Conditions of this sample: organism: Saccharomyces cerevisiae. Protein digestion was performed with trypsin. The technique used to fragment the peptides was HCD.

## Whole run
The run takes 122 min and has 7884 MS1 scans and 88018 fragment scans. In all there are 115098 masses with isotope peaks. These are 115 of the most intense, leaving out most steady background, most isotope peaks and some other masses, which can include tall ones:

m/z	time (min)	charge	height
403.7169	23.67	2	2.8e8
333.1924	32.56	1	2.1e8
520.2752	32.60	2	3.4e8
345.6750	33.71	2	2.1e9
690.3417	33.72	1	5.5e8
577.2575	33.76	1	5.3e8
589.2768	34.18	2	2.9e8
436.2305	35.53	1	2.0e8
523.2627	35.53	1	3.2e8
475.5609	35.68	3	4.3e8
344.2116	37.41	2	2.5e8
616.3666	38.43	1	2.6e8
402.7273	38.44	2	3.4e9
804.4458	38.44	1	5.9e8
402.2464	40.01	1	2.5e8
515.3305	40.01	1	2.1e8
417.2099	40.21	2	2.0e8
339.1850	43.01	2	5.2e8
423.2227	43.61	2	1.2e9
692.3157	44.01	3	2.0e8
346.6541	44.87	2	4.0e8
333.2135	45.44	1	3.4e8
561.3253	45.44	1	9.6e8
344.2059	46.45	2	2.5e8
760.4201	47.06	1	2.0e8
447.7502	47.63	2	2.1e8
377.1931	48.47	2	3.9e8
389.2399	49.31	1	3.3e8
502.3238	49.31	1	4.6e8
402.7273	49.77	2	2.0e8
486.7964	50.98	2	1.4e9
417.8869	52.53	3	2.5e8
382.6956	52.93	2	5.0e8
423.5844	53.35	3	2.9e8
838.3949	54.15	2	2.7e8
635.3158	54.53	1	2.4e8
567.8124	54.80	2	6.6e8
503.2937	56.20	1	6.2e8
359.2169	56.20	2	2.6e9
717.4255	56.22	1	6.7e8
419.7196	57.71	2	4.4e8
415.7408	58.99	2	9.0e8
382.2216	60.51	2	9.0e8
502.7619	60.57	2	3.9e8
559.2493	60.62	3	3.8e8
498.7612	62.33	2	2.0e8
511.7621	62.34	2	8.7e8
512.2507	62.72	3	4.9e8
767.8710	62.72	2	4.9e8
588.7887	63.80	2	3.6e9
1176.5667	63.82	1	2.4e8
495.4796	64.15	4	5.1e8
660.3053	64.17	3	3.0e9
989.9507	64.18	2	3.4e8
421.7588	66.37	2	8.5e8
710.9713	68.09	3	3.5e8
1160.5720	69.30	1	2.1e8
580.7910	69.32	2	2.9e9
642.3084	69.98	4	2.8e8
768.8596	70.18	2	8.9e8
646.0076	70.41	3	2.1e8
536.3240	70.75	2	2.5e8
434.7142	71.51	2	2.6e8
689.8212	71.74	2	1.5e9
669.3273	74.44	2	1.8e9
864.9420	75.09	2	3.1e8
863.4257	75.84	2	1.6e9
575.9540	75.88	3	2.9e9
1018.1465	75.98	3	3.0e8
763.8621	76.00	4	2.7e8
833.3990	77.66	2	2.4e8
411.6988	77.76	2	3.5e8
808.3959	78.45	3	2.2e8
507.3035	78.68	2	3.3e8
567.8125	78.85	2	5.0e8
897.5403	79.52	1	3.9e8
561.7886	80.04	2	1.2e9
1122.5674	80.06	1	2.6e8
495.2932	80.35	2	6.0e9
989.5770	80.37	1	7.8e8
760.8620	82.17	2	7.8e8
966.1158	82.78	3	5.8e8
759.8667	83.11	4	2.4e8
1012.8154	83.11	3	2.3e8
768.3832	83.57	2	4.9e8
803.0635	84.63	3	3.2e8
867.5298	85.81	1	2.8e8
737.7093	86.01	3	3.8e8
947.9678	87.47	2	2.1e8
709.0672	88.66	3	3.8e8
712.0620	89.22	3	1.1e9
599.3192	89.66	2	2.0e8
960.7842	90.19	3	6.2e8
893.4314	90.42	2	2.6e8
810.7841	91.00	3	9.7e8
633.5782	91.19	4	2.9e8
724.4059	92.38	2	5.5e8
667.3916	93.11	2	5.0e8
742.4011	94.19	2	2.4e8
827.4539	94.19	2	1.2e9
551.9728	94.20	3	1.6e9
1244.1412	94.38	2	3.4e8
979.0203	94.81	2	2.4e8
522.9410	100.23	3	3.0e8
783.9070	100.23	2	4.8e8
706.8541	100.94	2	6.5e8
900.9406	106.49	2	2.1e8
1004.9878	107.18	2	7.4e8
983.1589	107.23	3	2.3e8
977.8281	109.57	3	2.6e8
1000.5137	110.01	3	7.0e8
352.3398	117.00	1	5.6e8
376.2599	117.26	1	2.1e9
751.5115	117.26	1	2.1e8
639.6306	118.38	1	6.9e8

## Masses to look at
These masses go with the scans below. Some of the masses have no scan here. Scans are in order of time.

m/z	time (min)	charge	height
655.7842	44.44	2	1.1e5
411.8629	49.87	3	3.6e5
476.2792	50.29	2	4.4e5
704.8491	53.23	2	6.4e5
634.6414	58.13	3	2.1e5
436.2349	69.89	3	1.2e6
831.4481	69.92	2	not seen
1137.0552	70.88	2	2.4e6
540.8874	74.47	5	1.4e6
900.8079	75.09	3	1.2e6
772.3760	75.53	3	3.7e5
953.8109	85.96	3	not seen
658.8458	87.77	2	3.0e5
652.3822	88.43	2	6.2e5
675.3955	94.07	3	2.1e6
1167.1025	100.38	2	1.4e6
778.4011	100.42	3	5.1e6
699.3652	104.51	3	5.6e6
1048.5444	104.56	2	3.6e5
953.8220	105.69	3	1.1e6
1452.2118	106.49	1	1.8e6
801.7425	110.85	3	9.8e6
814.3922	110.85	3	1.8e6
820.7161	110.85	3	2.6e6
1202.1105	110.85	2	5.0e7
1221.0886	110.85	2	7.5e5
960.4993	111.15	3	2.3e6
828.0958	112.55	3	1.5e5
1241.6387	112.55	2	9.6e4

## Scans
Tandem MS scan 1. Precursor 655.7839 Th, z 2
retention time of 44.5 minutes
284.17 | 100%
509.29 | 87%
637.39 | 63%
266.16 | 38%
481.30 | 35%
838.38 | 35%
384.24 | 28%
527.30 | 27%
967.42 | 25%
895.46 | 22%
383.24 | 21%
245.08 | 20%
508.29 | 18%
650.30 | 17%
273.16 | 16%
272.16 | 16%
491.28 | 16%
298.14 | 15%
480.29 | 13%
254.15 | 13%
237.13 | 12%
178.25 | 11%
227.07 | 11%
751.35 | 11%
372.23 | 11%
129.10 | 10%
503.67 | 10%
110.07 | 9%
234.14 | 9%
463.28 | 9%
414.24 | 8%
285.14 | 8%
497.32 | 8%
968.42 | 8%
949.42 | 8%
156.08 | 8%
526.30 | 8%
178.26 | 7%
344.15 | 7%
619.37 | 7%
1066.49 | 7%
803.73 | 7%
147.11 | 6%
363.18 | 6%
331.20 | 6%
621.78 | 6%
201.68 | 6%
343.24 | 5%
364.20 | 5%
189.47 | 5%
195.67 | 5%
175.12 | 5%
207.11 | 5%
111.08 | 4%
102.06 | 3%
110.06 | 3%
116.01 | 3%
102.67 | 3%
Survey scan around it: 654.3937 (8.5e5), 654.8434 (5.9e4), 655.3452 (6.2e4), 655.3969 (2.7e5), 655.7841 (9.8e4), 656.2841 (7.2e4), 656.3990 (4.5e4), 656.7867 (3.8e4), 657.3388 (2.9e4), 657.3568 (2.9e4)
Assigned peaks: [(147.11, "y1"), (234.14, "y2"), (363.18, "y3"), (650.30, "y6"), (751.35, "y7"), (838.38, "y8"), (967.42, "y9"), (1066.49, "y10"), (245.08, "b2"), (344.15, "b3"), (129.10, "y1-H2O"), (949.42, "y9-H2O"), (227.07, "b2-H2O"), (102.06, "a1")]
Putative IDs:
- EDVESTTDAESK (99%)

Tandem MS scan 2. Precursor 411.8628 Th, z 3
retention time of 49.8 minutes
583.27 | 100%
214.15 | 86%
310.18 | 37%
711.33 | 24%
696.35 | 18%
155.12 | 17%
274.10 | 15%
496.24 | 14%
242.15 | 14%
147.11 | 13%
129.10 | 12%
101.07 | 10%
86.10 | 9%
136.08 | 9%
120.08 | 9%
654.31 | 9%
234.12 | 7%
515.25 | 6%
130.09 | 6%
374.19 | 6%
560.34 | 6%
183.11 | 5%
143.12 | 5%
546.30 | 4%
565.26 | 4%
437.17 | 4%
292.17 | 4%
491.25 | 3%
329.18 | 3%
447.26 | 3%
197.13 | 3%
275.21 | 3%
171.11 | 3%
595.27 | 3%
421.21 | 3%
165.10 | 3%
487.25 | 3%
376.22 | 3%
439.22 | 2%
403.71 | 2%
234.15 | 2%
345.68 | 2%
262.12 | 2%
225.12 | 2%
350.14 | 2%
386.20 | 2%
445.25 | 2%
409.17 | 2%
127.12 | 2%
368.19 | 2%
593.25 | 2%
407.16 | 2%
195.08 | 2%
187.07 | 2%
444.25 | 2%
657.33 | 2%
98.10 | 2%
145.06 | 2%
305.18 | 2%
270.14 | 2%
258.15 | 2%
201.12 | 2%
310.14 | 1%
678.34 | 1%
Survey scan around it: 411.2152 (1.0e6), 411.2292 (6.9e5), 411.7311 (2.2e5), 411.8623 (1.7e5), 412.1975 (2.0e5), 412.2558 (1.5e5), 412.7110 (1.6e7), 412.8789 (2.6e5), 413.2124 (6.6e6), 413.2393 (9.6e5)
Assigned peaks: [(147.11, "y1"), (310.18, "y2"), (129.10, "y1-H2O"), (130.09, "y1-NH3"), (292.17, "y2-H2O"), (262.12, "y4-NH3²⁺"), (86.10, "imm. L/I"), (136.08, "imm. Y")]
Putative IDs:
- EENAHLETYK (50%)
- EENAHLTEYK (10%)
The peaks leave doubt about the order of one residue pair.

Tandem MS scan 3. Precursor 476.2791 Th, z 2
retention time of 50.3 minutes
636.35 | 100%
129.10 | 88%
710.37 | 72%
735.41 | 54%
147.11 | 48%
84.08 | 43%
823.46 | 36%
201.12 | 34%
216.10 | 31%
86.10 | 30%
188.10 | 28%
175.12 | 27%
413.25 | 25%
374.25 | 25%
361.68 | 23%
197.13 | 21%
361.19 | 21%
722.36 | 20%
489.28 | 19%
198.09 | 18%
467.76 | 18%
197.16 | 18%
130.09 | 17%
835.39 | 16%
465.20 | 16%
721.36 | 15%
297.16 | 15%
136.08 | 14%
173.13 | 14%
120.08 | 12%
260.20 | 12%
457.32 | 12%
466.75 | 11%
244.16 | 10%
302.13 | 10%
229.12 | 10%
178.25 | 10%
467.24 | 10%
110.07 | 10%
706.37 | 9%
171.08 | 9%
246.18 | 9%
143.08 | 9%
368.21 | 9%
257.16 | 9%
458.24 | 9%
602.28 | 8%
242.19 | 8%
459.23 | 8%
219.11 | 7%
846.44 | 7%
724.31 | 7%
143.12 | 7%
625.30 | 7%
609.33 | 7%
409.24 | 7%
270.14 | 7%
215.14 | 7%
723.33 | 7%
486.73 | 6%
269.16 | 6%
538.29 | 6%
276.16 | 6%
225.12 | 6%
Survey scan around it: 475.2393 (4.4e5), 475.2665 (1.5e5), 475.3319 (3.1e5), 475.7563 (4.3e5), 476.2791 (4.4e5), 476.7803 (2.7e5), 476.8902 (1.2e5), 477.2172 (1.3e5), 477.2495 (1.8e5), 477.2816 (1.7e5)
Assigned peaks: [(147.11, "y1"), (246.18, "y2"), (409.24, "y3"), (538.29, "y4"), (609.33, "y5"), (710.37, "y6"), (823.46, "y7"), (242.19, "b2"), (706.37, "b6"), (129.10, "y1-H2O"), (130.09, "y1-NH3"), (467.76, "prec-NH3²⁺"), (302.13, "int TAE"), (465.20, "int TAEY"), (84.08, "imm. K-NH3"), (86.10, "imm. L/I"), (136.08, "imm. Y")]
Putative IDs:
- KITAEYVK (99%)

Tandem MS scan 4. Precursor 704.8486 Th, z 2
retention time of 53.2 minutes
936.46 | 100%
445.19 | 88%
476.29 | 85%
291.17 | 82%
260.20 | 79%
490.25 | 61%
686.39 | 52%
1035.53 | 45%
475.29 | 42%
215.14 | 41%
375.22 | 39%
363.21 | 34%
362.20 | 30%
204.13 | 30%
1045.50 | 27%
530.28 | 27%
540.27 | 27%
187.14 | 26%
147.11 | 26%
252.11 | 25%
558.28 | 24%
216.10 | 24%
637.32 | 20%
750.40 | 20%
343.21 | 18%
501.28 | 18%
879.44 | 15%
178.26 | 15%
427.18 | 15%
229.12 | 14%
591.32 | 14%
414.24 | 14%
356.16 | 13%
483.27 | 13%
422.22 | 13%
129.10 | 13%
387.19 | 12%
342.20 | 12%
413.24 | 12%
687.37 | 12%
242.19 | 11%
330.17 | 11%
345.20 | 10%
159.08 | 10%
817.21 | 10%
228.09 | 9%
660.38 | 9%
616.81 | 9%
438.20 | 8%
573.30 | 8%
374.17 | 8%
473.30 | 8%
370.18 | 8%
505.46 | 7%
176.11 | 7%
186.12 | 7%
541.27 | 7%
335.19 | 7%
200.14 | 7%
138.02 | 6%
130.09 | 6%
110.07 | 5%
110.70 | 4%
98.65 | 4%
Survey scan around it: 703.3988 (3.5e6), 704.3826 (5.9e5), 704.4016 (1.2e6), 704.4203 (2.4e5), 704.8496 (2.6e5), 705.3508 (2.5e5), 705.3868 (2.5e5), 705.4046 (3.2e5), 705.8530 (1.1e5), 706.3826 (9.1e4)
Assigned peaks: [(147.11, "y1"), (335.19, "y3"), (422.22, "y4"), (637.32, "y6"), (750.40, "y7"), (879.44, "y8"), (936.46, "y9"), (1035.53, "y10"), (159.08, "b2"), (374.17, "b4"), (129.10, "y1-H2O"), (130.09, "y1-NH3"), (573.30, "y11-H2O²⁺"), (616.81, "y12-H2O²⁺"), (228.09, "b3-H2O"), (356.16, "b4-H2O"), (330.17, "int ELS"), (387.19, "int GELS")]
Putative IDs:
- GTSQVGELSQSSTK (99%)

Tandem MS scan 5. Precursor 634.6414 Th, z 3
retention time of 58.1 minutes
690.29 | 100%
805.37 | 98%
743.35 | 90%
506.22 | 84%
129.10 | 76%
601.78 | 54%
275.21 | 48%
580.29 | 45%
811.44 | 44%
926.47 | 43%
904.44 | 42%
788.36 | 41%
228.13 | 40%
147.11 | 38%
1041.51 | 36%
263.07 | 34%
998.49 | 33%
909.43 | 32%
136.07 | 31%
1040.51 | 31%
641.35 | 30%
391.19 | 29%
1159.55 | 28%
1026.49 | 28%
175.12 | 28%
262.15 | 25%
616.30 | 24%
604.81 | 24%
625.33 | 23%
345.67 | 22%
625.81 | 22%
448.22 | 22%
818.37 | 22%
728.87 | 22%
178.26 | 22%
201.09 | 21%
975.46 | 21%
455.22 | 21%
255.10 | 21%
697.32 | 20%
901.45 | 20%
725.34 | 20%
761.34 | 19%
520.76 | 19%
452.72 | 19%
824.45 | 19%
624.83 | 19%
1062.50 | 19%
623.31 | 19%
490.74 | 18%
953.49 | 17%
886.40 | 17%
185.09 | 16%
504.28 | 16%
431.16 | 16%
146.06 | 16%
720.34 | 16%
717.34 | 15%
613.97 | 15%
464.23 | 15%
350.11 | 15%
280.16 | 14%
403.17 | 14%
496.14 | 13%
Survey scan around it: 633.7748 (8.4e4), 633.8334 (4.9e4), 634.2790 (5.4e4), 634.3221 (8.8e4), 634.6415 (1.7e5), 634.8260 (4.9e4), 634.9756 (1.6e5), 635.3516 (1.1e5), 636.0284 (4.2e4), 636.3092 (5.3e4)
Assigned peaks: [(147.11, "y1"), (275.21, "y2"), (504.28, "y4"), (345.67, "y6²⁺"), (805.37, "y7"), (904.44, "y8"), (452.72, "y8²⁺"), (975.46, "y9"), (1062.50, "y10"), (1159.55, "y11"), (580.29, "y11²⁺"), (728.87, "y14²⁺"), (743.35, "b7"), (464.23, "b9²⁺"), (998.49, "b10"), (129.10, "y1-H2O"), (616.30, "y5-NH3"), (720.34, "y14-NH3²⁺"), (725.34, "b7-H2O"), (909.43, "b9-H2O"), (455.22, "b9-H2O²⁺"), (490.74, "b10-H2O²⁺")]
Putative IDs:
- DSDKPSLPSAVDGENDKK (99%)

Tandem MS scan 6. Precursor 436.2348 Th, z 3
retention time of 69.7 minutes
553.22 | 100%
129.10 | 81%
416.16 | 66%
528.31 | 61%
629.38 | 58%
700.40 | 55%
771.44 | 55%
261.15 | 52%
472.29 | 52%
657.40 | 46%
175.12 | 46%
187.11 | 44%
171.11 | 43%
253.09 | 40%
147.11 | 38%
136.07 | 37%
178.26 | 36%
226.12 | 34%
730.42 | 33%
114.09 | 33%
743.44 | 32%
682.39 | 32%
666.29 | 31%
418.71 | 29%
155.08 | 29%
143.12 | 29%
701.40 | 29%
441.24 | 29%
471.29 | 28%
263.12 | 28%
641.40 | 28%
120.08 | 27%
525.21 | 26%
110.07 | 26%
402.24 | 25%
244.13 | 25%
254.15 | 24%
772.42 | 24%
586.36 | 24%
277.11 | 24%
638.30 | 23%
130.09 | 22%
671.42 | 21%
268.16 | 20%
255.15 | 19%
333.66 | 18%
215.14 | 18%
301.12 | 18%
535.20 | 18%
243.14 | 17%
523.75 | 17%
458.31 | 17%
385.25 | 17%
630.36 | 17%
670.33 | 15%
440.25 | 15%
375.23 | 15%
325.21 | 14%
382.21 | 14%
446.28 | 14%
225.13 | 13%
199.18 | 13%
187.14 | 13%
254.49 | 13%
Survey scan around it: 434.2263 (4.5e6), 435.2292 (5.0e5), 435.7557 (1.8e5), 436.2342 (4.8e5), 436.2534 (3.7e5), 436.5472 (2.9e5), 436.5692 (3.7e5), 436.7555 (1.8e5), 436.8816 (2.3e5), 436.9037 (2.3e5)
Assigned peaks: [(147.11, "y1"), (261.15, "y2"), (471.29, "y4"), (528.31, "y5"), (641.40, "y6"), (446.28, "y8²⁺"), (253.09, "b2"), (416.16, "b3"), (553.22, "b4"), (277.11, "b4²⁺"), (666.29, "b5"), (333.66, "b5²⁺"), (418.71, "b7²⁺"), (129.10, "y1-H2O"), (130.09, "y1-NH3"), (244.13, "y2-NH3"), (535.20, "b4-H2O"), (268.16, "int IGP"), (110.07, "imm. H"), (136.07, "imm. Y")]
Putative IDs:
- DHYHLIGPLNK (99%)

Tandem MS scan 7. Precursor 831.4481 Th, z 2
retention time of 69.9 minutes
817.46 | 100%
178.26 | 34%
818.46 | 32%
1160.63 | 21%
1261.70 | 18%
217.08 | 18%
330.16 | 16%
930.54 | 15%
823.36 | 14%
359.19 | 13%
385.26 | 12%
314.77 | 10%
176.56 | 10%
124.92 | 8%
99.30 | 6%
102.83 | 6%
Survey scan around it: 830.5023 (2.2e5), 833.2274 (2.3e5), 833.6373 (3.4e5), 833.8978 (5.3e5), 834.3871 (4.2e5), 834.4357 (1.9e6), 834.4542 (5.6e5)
Assigned peaks: [(385.26, "y3"), (817.46, "y7"), (930.54, "y8"), (1160.63, "y10"), (1261.70, "y11"), (217.08, "b2"), (330.16, "b3")]
Putative IDs:
- SEIATTELPPTHPIR (90%)

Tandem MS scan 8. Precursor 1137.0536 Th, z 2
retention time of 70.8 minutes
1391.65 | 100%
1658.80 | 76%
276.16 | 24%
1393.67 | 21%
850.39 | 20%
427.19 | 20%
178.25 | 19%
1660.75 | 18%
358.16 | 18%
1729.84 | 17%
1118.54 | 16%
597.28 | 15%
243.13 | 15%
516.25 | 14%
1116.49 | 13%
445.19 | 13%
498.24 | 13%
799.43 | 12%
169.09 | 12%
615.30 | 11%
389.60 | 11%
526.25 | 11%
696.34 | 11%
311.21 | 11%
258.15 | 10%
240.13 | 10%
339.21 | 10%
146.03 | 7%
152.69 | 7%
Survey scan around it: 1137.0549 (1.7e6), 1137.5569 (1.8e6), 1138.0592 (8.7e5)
Assigned peaks: [(850.39, "y7"), (597.28, "y10²⁺"), (1391.65, "y12"), (696.34, "y12²⁺"), (1658.80, "y15"), (1729.84, "y16"), (243.13, "b2"), (358.16, "b3"), (445.19, "b4"), (615.30, "b6"), (258.15, "y2-H2O"), (526.25, "b5-H2O"), (169.09, "int AP"), (240.13, "int APA")]
Putative IDs:
- LEDSVAPAVPTETIKEDSDEK (90%)

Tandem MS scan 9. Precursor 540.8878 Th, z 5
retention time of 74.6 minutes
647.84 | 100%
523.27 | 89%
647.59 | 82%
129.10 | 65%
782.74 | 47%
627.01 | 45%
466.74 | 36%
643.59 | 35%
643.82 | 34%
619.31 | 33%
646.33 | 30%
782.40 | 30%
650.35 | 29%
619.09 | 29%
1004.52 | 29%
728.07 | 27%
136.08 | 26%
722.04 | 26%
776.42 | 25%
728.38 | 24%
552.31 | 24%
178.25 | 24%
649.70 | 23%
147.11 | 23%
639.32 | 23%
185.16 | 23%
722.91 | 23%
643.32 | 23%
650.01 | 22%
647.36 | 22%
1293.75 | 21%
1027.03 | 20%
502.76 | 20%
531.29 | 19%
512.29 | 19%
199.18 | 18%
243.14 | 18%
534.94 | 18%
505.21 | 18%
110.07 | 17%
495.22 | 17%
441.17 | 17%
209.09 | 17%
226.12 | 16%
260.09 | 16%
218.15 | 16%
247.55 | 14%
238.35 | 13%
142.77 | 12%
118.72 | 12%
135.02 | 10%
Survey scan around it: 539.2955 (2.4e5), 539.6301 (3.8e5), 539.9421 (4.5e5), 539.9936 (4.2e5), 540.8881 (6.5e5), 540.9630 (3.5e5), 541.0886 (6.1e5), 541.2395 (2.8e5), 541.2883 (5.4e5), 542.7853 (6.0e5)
Assigned peaks: [(147.11, "y1"), (218.15, "y2"), (646.33, "y6"), (1004.52, "y9"), (502.76, "y9²⁺"), (552.31, "y10²⁺"), (722.91, "y13²⁺"), (627.01, "y17³⁺"), (1027.03, "y19²⁺"), (782.40, "y21³⁺"), (129.10, "y1-H2O"), (110.07, "imm. H"), (136.08, "imm. Y"), (782.74, "y21³⁺+i")]
Putative IDs:
- INKYESSPSHIELVVTEKEEAVAK (90%)

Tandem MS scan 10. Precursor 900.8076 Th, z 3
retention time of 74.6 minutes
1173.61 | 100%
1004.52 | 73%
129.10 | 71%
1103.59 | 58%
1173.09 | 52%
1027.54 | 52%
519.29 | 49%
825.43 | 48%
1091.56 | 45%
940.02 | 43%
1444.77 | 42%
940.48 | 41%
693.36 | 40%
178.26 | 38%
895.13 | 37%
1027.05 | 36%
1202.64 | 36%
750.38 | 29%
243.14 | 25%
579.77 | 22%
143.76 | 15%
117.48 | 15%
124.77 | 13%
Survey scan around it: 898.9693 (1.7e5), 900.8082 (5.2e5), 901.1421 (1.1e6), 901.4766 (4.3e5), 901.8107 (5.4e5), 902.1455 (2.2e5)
Assigned peaks: [(1004.52, "y9"), (1103.59, "y10"), (1202.64, "y11"), (1444.77, "y13"), (940.02, "y17²⁺"), (1027.05, "y19²⁺"), (1091.56, "y20²⁺"), (1173.09, "y21²⁺"), (519.29, "b4"), (129.10, "y1-H2O"), (895.13, "prec-NH3³⁺"), (243.14, "int NK")]
Putative IDs:
- INKYESSPSHIELVVTEKEEAVAK (90%)

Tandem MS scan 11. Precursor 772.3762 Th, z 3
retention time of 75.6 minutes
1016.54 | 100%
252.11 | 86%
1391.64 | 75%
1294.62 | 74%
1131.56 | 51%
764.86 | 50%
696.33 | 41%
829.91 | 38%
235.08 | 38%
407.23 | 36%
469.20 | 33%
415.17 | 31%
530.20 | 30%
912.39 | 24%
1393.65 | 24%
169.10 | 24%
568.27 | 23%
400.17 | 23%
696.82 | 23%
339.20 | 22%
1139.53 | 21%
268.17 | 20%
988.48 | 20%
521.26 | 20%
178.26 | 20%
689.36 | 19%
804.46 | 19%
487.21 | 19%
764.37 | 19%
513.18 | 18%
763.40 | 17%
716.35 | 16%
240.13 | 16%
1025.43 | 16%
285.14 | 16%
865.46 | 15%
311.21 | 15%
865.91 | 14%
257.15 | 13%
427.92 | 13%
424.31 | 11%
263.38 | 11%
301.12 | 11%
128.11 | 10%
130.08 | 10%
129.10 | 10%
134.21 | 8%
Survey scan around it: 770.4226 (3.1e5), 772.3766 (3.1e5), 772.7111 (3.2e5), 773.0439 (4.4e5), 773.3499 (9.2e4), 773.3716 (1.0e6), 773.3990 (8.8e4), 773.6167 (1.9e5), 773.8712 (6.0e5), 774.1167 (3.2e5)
Assigned peaks: [(1294.62, "y11"), (1391.64, "y12"), (696.33, "y12²⁺"), (829.91, "y15²⁺"), (285.14, "b2"), (400.17, "b3"), (487.21, "b4"), (129.10, "y1-H2O"), (130.08, "y1-NH3"), (469.20, "b4-H2O"), (568.27, "b5-H2O"), (128.11, "a1"), (257.15, "a2"), (268.17, "int VAP")]
Putative IDs:
- [Acetyl]-LEDSVAPAVPTETIKEDSDEK (40%)

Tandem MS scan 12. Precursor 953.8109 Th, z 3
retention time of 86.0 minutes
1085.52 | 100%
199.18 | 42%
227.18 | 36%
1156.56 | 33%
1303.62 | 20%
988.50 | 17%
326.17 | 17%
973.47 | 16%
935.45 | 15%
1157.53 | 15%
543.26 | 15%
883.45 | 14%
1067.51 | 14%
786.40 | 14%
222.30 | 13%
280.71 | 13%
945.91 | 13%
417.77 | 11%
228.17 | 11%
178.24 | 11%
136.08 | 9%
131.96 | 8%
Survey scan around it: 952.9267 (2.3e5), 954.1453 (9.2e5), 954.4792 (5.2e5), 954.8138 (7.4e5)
Assigned peaks: [(786.40, "y7"), (1085.52, "y10"), (543.26, "y10²⁺"), (1156.56, "y11"), (1303.62, "y12"), (227.18, "b2"), (1067.51, "y10-H2O"), (199.18, "a2"), (326.17, "int PVE")]
Putative IDs:
- IILNSSC[+71.0371]LPVESTQFAPSDSNSHTLK (60%)

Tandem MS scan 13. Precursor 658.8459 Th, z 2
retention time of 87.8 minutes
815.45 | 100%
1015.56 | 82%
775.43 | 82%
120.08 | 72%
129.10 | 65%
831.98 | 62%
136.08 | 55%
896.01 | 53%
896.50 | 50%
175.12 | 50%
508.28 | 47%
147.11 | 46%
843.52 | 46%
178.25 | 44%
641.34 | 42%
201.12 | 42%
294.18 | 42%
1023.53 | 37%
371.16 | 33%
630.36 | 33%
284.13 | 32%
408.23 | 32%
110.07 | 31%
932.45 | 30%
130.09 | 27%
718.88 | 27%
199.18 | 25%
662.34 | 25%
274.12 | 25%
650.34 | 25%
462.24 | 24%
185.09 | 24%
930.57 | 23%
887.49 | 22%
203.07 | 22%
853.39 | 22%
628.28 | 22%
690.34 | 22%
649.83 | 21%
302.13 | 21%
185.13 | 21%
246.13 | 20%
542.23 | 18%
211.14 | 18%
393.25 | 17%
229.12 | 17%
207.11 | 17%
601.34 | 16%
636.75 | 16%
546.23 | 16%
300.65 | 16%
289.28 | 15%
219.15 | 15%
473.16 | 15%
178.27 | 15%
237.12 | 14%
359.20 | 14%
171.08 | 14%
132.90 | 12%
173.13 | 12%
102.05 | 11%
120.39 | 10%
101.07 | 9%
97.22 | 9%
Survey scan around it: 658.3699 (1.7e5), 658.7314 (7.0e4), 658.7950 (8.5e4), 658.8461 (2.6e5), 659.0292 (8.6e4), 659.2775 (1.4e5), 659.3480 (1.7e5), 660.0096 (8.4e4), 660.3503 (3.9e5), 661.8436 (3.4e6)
Assigned peaks: [(147.11, "y1"), (294.18, "y2"), (393.25, "y3"), (508.28, "y4"), (815.45, "y7"), (408.23, "y7²⁺"), (1015.56, "y9"), (601.34, "y11²⁺"), (203.07, "b2"), (302.13, "b3"), (1023.53, "b10"), (129.10, "y1-H2O"), (130.09, "y1-NH3"), (284.13, "b3-H2O"), (371.16, "b4-H2O"), (649.83, "prec-H2O²⁺"), (650.34, "prec-NH3²⁺"), (110.07, "imm. H"), (120.08, "imm. F")]
Putative IDs:
- DSVSLGHLDVFK (99%)

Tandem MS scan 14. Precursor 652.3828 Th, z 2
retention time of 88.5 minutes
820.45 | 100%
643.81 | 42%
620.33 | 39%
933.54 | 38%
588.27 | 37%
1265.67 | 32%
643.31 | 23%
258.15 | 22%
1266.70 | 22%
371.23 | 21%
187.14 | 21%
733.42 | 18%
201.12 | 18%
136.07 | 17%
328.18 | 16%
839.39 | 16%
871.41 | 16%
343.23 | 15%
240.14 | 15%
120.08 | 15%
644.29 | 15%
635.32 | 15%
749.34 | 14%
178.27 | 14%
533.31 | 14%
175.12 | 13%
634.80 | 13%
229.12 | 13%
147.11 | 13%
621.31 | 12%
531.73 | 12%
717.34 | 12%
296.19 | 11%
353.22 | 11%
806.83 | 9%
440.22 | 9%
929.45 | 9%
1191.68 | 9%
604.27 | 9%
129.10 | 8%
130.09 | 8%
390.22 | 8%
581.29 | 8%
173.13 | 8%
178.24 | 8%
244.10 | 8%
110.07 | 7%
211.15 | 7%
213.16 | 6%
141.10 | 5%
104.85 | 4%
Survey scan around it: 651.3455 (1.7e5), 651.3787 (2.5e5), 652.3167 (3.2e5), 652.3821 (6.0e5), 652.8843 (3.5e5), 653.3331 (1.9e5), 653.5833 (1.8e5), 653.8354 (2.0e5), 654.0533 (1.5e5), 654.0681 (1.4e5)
Assigned peaks: [(175.12, "y1"), (533.31, "y5"), (733.42, "y7"), (820.45, "y8"), (933.54, "y9"), (258.15, "b3"), (371.23, "b4"), (240.14, "b3-H2O"), (353.22, "b4-H2O"), (343.23, "a4")]
Putative IDs:
- IGSLLSISGTVTR (99%)

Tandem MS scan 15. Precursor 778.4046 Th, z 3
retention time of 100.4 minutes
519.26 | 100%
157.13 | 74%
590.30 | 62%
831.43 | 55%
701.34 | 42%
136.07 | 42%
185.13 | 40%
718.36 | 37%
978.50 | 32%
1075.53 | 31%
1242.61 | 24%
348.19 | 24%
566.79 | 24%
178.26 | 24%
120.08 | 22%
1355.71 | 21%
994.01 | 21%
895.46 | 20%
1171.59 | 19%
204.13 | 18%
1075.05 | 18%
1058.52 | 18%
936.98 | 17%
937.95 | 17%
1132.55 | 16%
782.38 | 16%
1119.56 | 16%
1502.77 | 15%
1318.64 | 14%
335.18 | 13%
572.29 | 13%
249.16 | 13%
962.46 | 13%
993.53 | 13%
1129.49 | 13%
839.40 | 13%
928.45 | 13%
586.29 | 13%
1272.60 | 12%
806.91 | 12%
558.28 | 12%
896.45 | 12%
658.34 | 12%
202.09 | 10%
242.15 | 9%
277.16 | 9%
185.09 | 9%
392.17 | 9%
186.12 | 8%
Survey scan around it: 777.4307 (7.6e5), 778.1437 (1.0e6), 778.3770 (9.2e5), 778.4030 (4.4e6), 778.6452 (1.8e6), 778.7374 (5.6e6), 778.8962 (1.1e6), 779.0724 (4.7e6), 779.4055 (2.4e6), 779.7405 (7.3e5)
Assigned peaks: [(204.13, "y2"), (335.18, "y3"), (519.26, "y5"), (590.30, "y6"), (718.36, "y7"), (831.43, "y8"), (978.50, "y9"), (936.98, "y17²⁺"), (993.53, "y18²⁺"), (1075.05, "y19²⁺"), (185.13, "b2"), (348.19, "b3"), (928.45, "b8"), (1242.61, "b11"), (1355.71, "b12"), (1502.77, "b13"), (186.12, "y2-H2O"), (572.29, "y6-H2O"), (701.34, "y7-NH3"), (806.91, "y15-NH3²⁺"), (558.28, "b5-H2O"), (157.13, "a2"), (185.09, "int PS"), (242.15, "int LQ"), (120.08, "imm. F"), (136.07, "imm. Y")]
Putative IDs:
- AIYIDQSHSLNLFLQAPSMGK (99%)

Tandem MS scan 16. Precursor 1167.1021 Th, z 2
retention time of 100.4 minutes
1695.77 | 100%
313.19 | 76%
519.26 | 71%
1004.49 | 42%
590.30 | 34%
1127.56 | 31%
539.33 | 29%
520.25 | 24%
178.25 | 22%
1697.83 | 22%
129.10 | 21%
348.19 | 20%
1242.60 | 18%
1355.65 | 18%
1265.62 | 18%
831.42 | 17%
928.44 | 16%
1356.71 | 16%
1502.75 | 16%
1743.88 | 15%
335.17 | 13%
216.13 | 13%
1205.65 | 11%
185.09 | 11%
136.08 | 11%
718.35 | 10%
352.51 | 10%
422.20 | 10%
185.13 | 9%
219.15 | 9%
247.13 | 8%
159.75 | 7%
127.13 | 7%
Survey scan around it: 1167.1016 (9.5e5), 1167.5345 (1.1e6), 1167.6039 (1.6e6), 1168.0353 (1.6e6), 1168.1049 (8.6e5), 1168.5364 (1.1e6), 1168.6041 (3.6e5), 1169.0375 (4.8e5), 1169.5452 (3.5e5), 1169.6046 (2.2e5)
The same neutral mass as scan 15, at another charge and at about the same time. Shared peaks include that scan's b3, b8, b11, b13, y5, y6, y7 and y8.
Assigned peaks: [(335.17, "y3"), (422.20, "y4"), (519.26, "y5"), (590.30, "y6"), (718.35, "y7"), (831.42, "y8"), (1205.65, "y11"), (185.13, "b2"), (348.19, "b3"), (928.44, "b8"), (1242.60, "b11"), (1502.75, "b13"), (1743.88, "b15"), (129.10, "y1-H2O"), (313.19, "int LQA"), (136.08, "imm. Y")]
Putative IDs:
- AIYIDQSHSLNLFLQAPSMGK (90%)

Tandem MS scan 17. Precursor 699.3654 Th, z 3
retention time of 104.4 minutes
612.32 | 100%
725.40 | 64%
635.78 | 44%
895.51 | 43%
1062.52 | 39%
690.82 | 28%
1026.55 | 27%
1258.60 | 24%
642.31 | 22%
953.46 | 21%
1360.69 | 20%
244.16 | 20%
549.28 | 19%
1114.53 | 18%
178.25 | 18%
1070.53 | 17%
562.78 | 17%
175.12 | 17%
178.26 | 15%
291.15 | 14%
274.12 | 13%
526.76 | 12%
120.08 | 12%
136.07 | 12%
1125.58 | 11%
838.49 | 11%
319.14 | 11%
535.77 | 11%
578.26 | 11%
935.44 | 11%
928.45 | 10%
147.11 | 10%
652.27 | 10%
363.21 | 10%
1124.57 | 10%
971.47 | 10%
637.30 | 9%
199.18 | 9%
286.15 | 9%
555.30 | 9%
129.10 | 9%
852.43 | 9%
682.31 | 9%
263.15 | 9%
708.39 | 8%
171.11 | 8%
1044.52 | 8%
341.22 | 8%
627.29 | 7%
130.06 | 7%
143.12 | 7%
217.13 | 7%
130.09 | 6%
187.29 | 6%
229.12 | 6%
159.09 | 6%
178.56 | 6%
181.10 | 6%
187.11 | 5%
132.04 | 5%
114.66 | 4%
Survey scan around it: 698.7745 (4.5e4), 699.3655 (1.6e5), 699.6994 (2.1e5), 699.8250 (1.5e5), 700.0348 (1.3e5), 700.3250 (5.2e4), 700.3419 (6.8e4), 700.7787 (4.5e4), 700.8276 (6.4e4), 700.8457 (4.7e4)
Assigned peaks: [(175.12, "y1"), (555.30, "y5"), (612.32, "y6"), (725.40, "y7"), (363.21, "y7²⁺"), (838.49, "y8"), (895.51, "y9"), (1026.55, "y10"), (971.47, "b9"), (1070.53, "b10"), (1258.60, "b12"), (708.39, "y7-NH3"), (953.46, "b9-H2O"), (341.22, "int GILG")]
Putative IDs:
- LPENESLSTVMGILGSGVHR (90%)

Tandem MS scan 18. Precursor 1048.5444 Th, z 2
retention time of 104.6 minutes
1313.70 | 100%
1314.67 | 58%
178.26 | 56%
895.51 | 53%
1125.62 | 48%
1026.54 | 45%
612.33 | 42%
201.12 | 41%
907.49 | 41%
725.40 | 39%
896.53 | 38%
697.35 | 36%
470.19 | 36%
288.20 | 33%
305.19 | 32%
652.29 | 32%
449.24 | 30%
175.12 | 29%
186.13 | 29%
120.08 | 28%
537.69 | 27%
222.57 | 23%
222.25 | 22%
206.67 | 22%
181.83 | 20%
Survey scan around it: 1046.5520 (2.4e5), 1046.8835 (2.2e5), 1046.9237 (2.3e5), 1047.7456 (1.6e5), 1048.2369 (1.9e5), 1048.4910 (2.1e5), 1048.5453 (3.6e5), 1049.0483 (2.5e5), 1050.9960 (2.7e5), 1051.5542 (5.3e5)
The same neutral mass as scan 17, in a different charge state and at about the same time. Shared peaks include that scan's y1, y6, y7, y9 and y10.
Assigned peaks: [(175.12, "y1"), (612.33, "y6"), (725.40, "y7"), (895.51, "y9"), (1026.54, "y10"), (1125.62, "y11"), (1313.70, "y13"), (652.29, "b6-H2O"), (201.12, "int SL"), (470.19, "int PENE")]
Putative IDs:
- LPENESLSTVMGILGSGVHR (90%)

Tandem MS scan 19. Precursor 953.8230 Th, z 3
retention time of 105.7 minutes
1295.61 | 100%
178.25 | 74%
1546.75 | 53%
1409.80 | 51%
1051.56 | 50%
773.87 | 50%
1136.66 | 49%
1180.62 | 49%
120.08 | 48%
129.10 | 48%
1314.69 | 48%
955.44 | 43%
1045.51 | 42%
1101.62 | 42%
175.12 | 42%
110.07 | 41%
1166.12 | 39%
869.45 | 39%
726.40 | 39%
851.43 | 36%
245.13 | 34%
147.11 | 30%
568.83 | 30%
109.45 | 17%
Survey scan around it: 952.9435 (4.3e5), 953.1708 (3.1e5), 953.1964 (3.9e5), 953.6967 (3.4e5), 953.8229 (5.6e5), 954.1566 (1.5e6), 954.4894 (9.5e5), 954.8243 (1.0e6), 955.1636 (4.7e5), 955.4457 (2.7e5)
Assigned peaks: [(175.12, "y1"), (1051.56, "y9"), (1295.61, "y11"), (1045.51, "y18²⁺"), (1166.12, "y21²⁺"), (869.45, "b9"), (1314.69, "b13"), (110.07, "imm. H"), (120.08, "imm. F")]
Putative IDs:
- KAAEEAGIVANFIHLDESATEFEVLR (60%)

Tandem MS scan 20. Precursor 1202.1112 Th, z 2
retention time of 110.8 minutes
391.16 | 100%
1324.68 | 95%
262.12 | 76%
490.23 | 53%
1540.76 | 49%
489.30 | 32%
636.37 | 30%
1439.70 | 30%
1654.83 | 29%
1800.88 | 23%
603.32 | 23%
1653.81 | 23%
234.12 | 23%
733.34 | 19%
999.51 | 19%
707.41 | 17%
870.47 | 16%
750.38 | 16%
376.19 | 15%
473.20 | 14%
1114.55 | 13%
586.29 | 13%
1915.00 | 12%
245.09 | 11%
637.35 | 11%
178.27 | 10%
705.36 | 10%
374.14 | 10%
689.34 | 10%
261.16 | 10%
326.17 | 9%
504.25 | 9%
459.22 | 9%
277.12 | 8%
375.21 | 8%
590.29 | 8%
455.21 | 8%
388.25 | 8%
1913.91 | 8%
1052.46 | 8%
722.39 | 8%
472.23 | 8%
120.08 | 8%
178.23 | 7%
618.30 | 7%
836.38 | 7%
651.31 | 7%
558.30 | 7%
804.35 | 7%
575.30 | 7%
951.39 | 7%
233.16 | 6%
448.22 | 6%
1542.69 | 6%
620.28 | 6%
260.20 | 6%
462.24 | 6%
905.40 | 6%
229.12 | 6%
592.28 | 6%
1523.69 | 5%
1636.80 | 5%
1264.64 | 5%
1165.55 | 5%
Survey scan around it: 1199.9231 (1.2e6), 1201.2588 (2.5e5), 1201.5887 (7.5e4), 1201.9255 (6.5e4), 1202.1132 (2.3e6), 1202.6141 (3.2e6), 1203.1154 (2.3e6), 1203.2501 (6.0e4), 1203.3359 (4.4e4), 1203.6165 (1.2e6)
Assigned peaks: [(260.20, "y2"), (388.25, "y3"), (489.30, "y4"), (636.37, "y5"), (707.41, "y6"), (870.47, "y7"), (999.51, "y8"), (1114.55, "y9"), (1324.68, "y11"), (1439.70, "y12"), (1540.76, "y13"), (1653.81, "y14"), (1800.88, "y15"), (262.12, "b2"), (391.16, "b3"), (490.23, "b4"), (603.32, "b5"), (750.38, "b6"), (1636.80, "y14-NH3"), (245.09, "b2-NH3"), (374.14, "b3-NH3"), (472.23, "b4-H2O"), (473.20, "b4-NH3"), (586.29, "b5-NH3"), (733.34, "b6-NH3"), (234.12, "a2"), (722.39, "a6"), (229.12, "int EV"), (277.12, "int FE"), (326.17, "int DPI"), (376.19, "int FEV"), (448.22, "int AFTQ"), (455.21, "int PIDE"), (120.08, "imm. F")]
Putative IDs:
- NFEVLFLTDPIDEYAFTQLK (99%)

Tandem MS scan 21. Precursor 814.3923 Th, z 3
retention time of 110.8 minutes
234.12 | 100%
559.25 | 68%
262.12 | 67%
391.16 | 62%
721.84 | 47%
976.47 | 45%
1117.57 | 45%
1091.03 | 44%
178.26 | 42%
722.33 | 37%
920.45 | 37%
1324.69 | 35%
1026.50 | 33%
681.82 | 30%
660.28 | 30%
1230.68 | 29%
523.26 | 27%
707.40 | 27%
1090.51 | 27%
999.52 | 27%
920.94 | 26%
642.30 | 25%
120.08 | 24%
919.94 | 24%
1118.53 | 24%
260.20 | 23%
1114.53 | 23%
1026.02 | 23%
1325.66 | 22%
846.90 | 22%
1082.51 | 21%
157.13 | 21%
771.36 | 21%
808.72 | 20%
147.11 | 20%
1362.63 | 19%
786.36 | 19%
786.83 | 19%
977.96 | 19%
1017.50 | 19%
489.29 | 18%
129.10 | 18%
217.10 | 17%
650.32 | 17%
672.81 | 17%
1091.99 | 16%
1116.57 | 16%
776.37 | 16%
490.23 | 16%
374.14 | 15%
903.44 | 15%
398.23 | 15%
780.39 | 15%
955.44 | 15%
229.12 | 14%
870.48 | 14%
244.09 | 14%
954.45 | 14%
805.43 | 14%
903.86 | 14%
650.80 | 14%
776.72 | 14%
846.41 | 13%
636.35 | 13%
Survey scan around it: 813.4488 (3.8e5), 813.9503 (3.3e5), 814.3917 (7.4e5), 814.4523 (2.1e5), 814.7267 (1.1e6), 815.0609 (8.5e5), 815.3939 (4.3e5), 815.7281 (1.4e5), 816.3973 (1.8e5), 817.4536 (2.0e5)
Relative to scan 20, this peptide measures about 37.95 Da heavier. Recurring here: scan 20's b2, b3, b4, y2, y6, y7, y8 and y11.
Assigned peaks: [(147.11, "y1"), (260.20, "y2"), (707.40, "y6"), (870.48, "y7"), (999.52, "y8"), (1114.53, "y9"), (1324.69, "y11"), (919.94, "y15²⁺"), (976.47, "y16²⁺"), (1026.02, "y17²⁺"), (1090.51, "y18²⁺"), (776.37, "y19³⁺"), (262.12, "b2"), (391.16, "b3"), (490.23, "b4"), (129.10, "y1-H2O"), (1017.50, "y17-NH3²⁺"), (374.14, "b3-NH3"), (234.12, "a2"), (808.72, "prec-NH3³⁺"), (120.08, "imm. F")]
Putative IDs:
- NFEVLFLTDPIDEYAFTQLK plus a calcium ion in place of two protons (+37.947 Da), site not determined (90%)

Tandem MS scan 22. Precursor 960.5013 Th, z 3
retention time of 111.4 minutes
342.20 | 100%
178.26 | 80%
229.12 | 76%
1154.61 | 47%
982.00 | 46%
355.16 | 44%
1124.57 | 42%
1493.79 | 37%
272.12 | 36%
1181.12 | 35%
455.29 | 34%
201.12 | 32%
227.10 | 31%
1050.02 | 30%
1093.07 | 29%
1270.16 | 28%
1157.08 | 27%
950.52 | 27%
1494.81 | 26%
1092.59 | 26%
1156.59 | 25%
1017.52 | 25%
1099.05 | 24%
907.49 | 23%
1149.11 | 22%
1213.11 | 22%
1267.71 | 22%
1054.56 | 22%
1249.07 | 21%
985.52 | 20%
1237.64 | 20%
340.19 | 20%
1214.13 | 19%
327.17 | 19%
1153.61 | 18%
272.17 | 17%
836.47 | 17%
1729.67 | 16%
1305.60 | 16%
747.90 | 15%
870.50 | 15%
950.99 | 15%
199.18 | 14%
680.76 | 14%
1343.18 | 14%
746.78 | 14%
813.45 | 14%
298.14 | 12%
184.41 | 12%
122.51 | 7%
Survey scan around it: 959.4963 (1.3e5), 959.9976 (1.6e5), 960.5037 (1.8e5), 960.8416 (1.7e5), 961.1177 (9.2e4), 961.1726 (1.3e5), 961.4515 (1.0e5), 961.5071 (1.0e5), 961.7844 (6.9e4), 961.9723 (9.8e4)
Assigned peaks: none made
Putative IDs: not identified

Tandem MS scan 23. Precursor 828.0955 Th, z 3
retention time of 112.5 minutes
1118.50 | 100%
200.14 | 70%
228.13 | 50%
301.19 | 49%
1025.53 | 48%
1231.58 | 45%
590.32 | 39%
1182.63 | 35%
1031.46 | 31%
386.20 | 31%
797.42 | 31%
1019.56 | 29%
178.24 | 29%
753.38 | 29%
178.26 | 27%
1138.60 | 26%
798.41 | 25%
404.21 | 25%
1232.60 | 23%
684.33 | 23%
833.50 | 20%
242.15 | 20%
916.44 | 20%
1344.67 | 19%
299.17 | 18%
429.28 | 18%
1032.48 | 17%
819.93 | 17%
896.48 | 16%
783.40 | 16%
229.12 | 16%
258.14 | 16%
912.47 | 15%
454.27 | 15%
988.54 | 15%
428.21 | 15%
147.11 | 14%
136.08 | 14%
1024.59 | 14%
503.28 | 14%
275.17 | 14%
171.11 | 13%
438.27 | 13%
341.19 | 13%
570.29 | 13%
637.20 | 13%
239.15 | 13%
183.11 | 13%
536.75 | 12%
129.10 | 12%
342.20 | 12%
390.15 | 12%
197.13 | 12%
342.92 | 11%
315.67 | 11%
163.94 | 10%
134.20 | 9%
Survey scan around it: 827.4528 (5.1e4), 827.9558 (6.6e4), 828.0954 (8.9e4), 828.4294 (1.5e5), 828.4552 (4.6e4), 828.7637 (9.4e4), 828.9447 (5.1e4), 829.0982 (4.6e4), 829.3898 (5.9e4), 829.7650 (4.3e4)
Assigned peaks: [(147.11, "y1"), (275.17, "y2"), (404.21, "y3"), (503.28, "y4"), (590.32, "y5"), (753.38, "y6"), (916.44, "y7"), (1031.46, "y8"), (1118.50, "y9"), (1231.58, "y10"), (1344.67, "y11"), (228.13, "b2"), (299.17, "b3"), (428.21, "b4"), (684.33, "b7"), (797.42, "b8"), (896.48, "b9"), (1025.53, "b10"), (1138.60, "b11"), (129.10, "y1-H2O"), (258.14, "y2-NH3"), (386.20, "y3-H2O"), (200.14, "a2"), (171.11, "int GI"), (229.12, "int VE"), (342.20, "int IVE"), (136.08, "imm. Y")]
Putative IDs:
- NIAEAQGIVELLLSDYYSVEQK (99%)

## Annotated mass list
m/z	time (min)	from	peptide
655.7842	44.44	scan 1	EDVESTTDAESK
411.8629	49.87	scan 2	EENAHLETYK (uncertain)
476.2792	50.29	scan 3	KITAEYVK
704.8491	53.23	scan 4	GTSQVGELSQSSTK
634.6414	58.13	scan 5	DSDKPSLPSAVDGENDKK
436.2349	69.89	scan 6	DHYHLIGPLNK
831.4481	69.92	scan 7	SEIATTELPPTHPIR
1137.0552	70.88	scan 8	LEDSVAPAVPTETIKEDSDEK
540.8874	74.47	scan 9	INKYESSPSHIELVVTEKEEAVAK
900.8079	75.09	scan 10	INKYESSPSHIELVVTEKEEAVAK
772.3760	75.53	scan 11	[Acetyl]-LEDSVAPAVPTETIKEDSDEK (only a guess)
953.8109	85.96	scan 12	IILNSSC[+71.0371]LPVESTQFAPSDSNSHTLK (uncertain)
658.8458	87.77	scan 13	DSVSLGHLDVFK
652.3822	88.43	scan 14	IGSLLSISGTVTR
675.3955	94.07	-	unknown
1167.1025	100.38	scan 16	AIYIDQSHSLNLFLQAPSMGK
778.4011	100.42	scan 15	AIYIDQSHSLNLFLQAPSMGK
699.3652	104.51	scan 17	LPENESLSTVMGILGSGVHR
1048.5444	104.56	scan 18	LPENESLSTVMGILGSGVHR
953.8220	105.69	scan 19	KAAEEAGIVANFIHLDESATEFEVLR (uncertain)
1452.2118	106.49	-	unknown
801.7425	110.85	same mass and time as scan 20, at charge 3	NFEVLFLTDPIDEYAFTQLK
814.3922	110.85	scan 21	NFEVLFLTDPIDEYAFTQLK with a calcium ion in place of two protons (+37.947 Da) (unlocalised)
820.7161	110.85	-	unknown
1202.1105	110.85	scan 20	NFEVLFLTDPIDEYAFTQLK
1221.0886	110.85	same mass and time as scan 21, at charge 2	NFEVLFLTDPIDEYAFTQLK with a calcium ion in place of two protons (+37.947 Da); the site is not settled
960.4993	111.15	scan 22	unknown
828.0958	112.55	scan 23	NIAEAQGIVELLLSDYYSVEQK
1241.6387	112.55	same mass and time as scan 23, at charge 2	NIAEAQGIVELLLSDYYSVEQK